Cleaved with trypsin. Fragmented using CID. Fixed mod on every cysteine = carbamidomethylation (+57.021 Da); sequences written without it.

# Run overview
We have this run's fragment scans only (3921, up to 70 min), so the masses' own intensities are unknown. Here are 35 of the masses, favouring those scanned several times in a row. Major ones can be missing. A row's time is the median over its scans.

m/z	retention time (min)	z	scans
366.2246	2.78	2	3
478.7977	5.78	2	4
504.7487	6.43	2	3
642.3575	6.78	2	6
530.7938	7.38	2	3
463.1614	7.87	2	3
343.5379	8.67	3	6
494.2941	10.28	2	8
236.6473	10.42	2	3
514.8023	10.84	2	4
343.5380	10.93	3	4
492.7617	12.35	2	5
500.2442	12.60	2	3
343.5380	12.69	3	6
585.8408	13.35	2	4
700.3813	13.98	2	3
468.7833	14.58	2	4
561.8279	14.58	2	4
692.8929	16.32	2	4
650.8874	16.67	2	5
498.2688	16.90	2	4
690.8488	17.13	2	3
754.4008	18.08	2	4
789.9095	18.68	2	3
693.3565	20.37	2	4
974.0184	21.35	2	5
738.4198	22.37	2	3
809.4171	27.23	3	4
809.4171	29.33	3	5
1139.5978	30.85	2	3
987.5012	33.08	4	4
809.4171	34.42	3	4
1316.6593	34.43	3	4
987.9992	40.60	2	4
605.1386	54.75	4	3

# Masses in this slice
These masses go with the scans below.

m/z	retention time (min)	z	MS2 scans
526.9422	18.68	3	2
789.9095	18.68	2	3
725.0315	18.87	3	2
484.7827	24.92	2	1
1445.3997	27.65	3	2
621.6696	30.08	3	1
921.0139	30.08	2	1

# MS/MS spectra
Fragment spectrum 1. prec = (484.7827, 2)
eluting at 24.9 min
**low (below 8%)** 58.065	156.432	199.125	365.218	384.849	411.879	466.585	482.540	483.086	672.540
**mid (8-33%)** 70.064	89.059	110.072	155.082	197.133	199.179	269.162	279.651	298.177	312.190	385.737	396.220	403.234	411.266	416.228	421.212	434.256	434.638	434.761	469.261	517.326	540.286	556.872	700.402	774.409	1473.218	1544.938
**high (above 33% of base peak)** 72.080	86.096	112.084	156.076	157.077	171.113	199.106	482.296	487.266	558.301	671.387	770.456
Top hit: TPVLAAFLH (prob. 99%)
Ions assigned:
70.064  P immonium
72.080  V immonium
86.096  L/I immonium
110.072  H immonium
156.076  y1+
171.113  a2+
199.106  b2+
269.162  y2+
279.651  y5++
298.177  b3+
385.737  y7++
403.234  internal LAAF
411.266  b4+
416.228  y3+
434.256  y8++
482.296  b5+
487.266  y4+
558.301  y5+
671.387  y6+
700.402  b7+
770.456  y7+

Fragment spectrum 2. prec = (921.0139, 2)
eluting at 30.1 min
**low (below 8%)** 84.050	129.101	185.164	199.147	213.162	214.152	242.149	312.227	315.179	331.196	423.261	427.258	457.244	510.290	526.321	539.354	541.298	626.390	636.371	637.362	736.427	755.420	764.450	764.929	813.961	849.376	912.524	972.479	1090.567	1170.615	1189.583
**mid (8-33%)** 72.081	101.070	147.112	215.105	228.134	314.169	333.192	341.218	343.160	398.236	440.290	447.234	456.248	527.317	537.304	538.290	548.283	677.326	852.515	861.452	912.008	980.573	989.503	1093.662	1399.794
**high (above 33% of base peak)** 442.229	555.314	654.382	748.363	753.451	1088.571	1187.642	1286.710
Top hit: VDVQLVVVQLAETNWK (prob. 99%)
Ions assigned:
72.081  V immonium
101.070  Q immonium
129.101  y1-H2O+
147.112  y1+
185.164  internal LV-CO
213.162  internal LV
215.105  b2+
228.134  internal VQ
242.149  internal QL
312.227  internal LVV
314.169  b3+
315.179  y2-H2O+
333.192  y2+
341.218  internal VQL
343.160  internal DVQ
442.229  b4+
447.234  y3+
456.248  internal DVQL
527.317  a5+
537.304  b5-H2O+
538.290  b5-NH3+
548.283  y4+
555.314  b5+
626.390  a6+
636.371  b6-H2O+
637.362  b6-NH3+
654.382  b6+
677.326  y5+
736.427  b7-NH3+
748.363  y6+
753.451  b7+
755.420  y13-H2O++
813.961  y14++
852.515  b8+
861.452  y7+
912.008  parent-H2O++
972.479  y8-NH3+
980.573  b9+
989.503  y8+
1088.571  y9+
1093.662  b10+
1170.615  y10-NH3+
1187.642  y10+
1286.710  y11+
1399.794  y12+

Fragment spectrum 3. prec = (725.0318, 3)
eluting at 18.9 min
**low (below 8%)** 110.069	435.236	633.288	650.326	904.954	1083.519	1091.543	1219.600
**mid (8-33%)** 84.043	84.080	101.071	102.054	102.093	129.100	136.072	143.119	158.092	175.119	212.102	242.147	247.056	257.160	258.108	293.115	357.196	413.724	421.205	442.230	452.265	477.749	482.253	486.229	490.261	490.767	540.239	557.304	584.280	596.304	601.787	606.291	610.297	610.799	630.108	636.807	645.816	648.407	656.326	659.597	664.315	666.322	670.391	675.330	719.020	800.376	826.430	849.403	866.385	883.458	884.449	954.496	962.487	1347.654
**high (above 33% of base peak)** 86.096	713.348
Top hit: KEEYNVKAQESNPPSVPEK (prob. 60%)
Ions assigned:
84.043  E-H2O immonium
84.080  K-NH3 immonium
101.071  Q immonium
102.054  E immonium
129.100  y1-H2O+
136.072  Y immonium
477.749  y9++
596.304  y16+++
601.787  b10-NH3++
606.291  y11++
610.297  b10++
610.799  b10++ iso1
633.288  y12-NH3++
719.020  parent-H2O+++
954.496  y9+
962.487  b8+
1083.519  y10+
1219.600  b10+

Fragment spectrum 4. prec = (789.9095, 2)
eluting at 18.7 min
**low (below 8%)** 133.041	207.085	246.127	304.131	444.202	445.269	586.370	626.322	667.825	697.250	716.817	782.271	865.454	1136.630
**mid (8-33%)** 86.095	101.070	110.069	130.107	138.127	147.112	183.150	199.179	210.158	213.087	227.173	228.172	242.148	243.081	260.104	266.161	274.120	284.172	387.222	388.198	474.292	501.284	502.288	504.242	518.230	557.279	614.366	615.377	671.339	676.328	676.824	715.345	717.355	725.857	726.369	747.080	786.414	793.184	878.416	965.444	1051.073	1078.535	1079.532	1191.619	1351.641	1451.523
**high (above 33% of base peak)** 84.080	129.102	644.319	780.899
Top hit: KVCLLSYASLCHK (prob. 99%)
Ions assigned:
84.080  K-NH3 immonium
86.095  L/I immonium
110.069  H immonium
129.102  y1-H2O+
130.107  y1-H2O+ iso1
133.041  C(cam) immonium
147.112  y1+
199.179  internal LL-CO
210.158  b2-H2O+
227.173  internal LL
228.172  b2+
246.127  internal CL-CO
260.104  internal VC
266.161  y2-H2O+
274.120  internal CL
284.172  y2+
388.198  b3+
444.202  y3+
501.284  b4+
557.279  y4+
586.370  a5+
614.366  b5+
644.319  y5+
667.825  y11-NH3++
676.328  y11++
676.824  y11++ iso1
715.345  y6+
717.355  y12-NH3++
725.857  y12++
780.899  parent-H2O++
878.416  y7+
965.444  y8+
1078.535  y9+
1191.619  y10+
1351.641  y11+

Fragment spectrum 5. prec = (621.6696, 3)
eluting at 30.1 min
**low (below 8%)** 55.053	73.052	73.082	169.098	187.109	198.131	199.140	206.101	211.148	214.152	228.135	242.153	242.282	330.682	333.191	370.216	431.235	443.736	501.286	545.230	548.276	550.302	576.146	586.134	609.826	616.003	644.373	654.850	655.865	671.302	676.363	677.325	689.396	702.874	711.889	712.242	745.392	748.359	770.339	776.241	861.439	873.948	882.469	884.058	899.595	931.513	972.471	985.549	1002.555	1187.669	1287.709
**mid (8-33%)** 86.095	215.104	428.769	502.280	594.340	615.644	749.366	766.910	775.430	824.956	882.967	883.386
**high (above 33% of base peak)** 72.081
Top hit: no confident match

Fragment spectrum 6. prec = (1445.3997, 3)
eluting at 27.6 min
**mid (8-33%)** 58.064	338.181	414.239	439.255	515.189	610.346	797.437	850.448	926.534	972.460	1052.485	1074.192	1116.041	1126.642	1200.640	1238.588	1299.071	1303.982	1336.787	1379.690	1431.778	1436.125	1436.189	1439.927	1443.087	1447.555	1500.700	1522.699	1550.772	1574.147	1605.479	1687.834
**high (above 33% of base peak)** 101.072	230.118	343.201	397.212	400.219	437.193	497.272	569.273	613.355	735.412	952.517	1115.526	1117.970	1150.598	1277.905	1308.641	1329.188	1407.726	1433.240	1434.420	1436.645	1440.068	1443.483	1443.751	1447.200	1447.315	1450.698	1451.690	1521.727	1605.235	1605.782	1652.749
Top hit: LTQALTGQLSIPIKFEYSNGHVGNLMAPDSVSDDGLNIYR (prob. 90%)
Ions assigned:
101.072  Q immonium
338.181  y2+
343.201  b3+
397.212  b4-NH3+
400.219  internal LTGQ
414.239  b4+
610.346  b6-H2O+
735.412  y6+
850.448  y7+
926.534  b9+
952.517  b17++
1052.485  y9+
1115.526  y21++
1126.642  b11+
1238.588  y11+
1336.787  b13+
1450.698  y13+
1451.690  y13+ iso1
1521.727  y14+
1652.749  y15+

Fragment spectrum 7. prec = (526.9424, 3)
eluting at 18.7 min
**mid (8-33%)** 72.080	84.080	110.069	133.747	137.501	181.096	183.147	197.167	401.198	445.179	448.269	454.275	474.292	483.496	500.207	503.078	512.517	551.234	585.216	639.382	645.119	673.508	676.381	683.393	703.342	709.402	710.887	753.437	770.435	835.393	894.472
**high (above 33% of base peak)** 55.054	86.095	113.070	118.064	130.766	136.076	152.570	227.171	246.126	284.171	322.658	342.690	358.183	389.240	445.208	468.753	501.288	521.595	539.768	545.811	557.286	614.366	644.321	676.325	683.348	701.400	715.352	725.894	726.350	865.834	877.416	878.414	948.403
The same neutral mass as scan 4, in a different charge state and at about the same time. Shared peaks include scan 4's b4+, b5+, y2+, y4+, y5+, y6+, y7+ and y11++.
Top hit: KVCLLSYASLCHK (prob. 99%)
Ions assigned:
72.080  V immonium
84.080  K-NH3 immonium
86.095  L/I immonium
110.069  H immonium
136.076  Y immonium
284.171  y2+
322.658  y5++
342.690  b6-NH3++
358.183  y6++
501.288  b4+
539.768  y9++
557.286  y4+
614.366  b5+
644.321  y5+
676.325  y11++
683.393  b6-H2O+
701.400  b6+
715.352  y6+
878.414  y7+

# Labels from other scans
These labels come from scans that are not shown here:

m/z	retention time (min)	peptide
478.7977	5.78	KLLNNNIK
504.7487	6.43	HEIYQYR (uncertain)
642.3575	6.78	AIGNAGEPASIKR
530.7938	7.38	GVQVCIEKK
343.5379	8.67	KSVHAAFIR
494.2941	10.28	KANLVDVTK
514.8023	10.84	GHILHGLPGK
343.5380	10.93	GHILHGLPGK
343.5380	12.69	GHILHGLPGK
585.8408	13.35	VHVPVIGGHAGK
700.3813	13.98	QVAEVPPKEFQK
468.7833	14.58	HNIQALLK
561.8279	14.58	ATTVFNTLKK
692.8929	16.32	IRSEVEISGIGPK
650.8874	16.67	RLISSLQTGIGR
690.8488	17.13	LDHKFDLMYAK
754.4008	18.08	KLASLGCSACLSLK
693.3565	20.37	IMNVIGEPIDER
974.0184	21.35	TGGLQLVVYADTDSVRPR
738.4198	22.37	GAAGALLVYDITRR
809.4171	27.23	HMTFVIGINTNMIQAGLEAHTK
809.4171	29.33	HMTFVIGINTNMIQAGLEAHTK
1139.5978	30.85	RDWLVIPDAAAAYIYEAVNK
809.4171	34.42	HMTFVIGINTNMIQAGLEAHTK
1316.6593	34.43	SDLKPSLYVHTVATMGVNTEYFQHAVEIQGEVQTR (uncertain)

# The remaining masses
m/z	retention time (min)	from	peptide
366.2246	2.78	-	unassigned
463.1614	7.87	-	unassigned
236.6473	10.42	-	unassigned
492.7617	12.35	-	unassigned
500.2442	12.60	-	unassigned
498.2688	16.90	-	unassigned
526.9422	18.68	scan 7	KVCLLSYASLCHK
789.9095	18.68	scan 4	KVCLLSYASLCHK
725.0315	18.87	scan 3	KEEYNVKAQESNPPSVPEK (uncertain)
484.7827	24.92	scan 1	TPVLAAFLH
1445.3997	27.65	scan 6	LTQALTGQLSIPIKFEYSNGHVGNLMAPDSVSDDGLNIYR
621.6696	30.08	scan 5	unassigned
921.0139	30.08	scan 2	VDVQLVVVQLAETNWK
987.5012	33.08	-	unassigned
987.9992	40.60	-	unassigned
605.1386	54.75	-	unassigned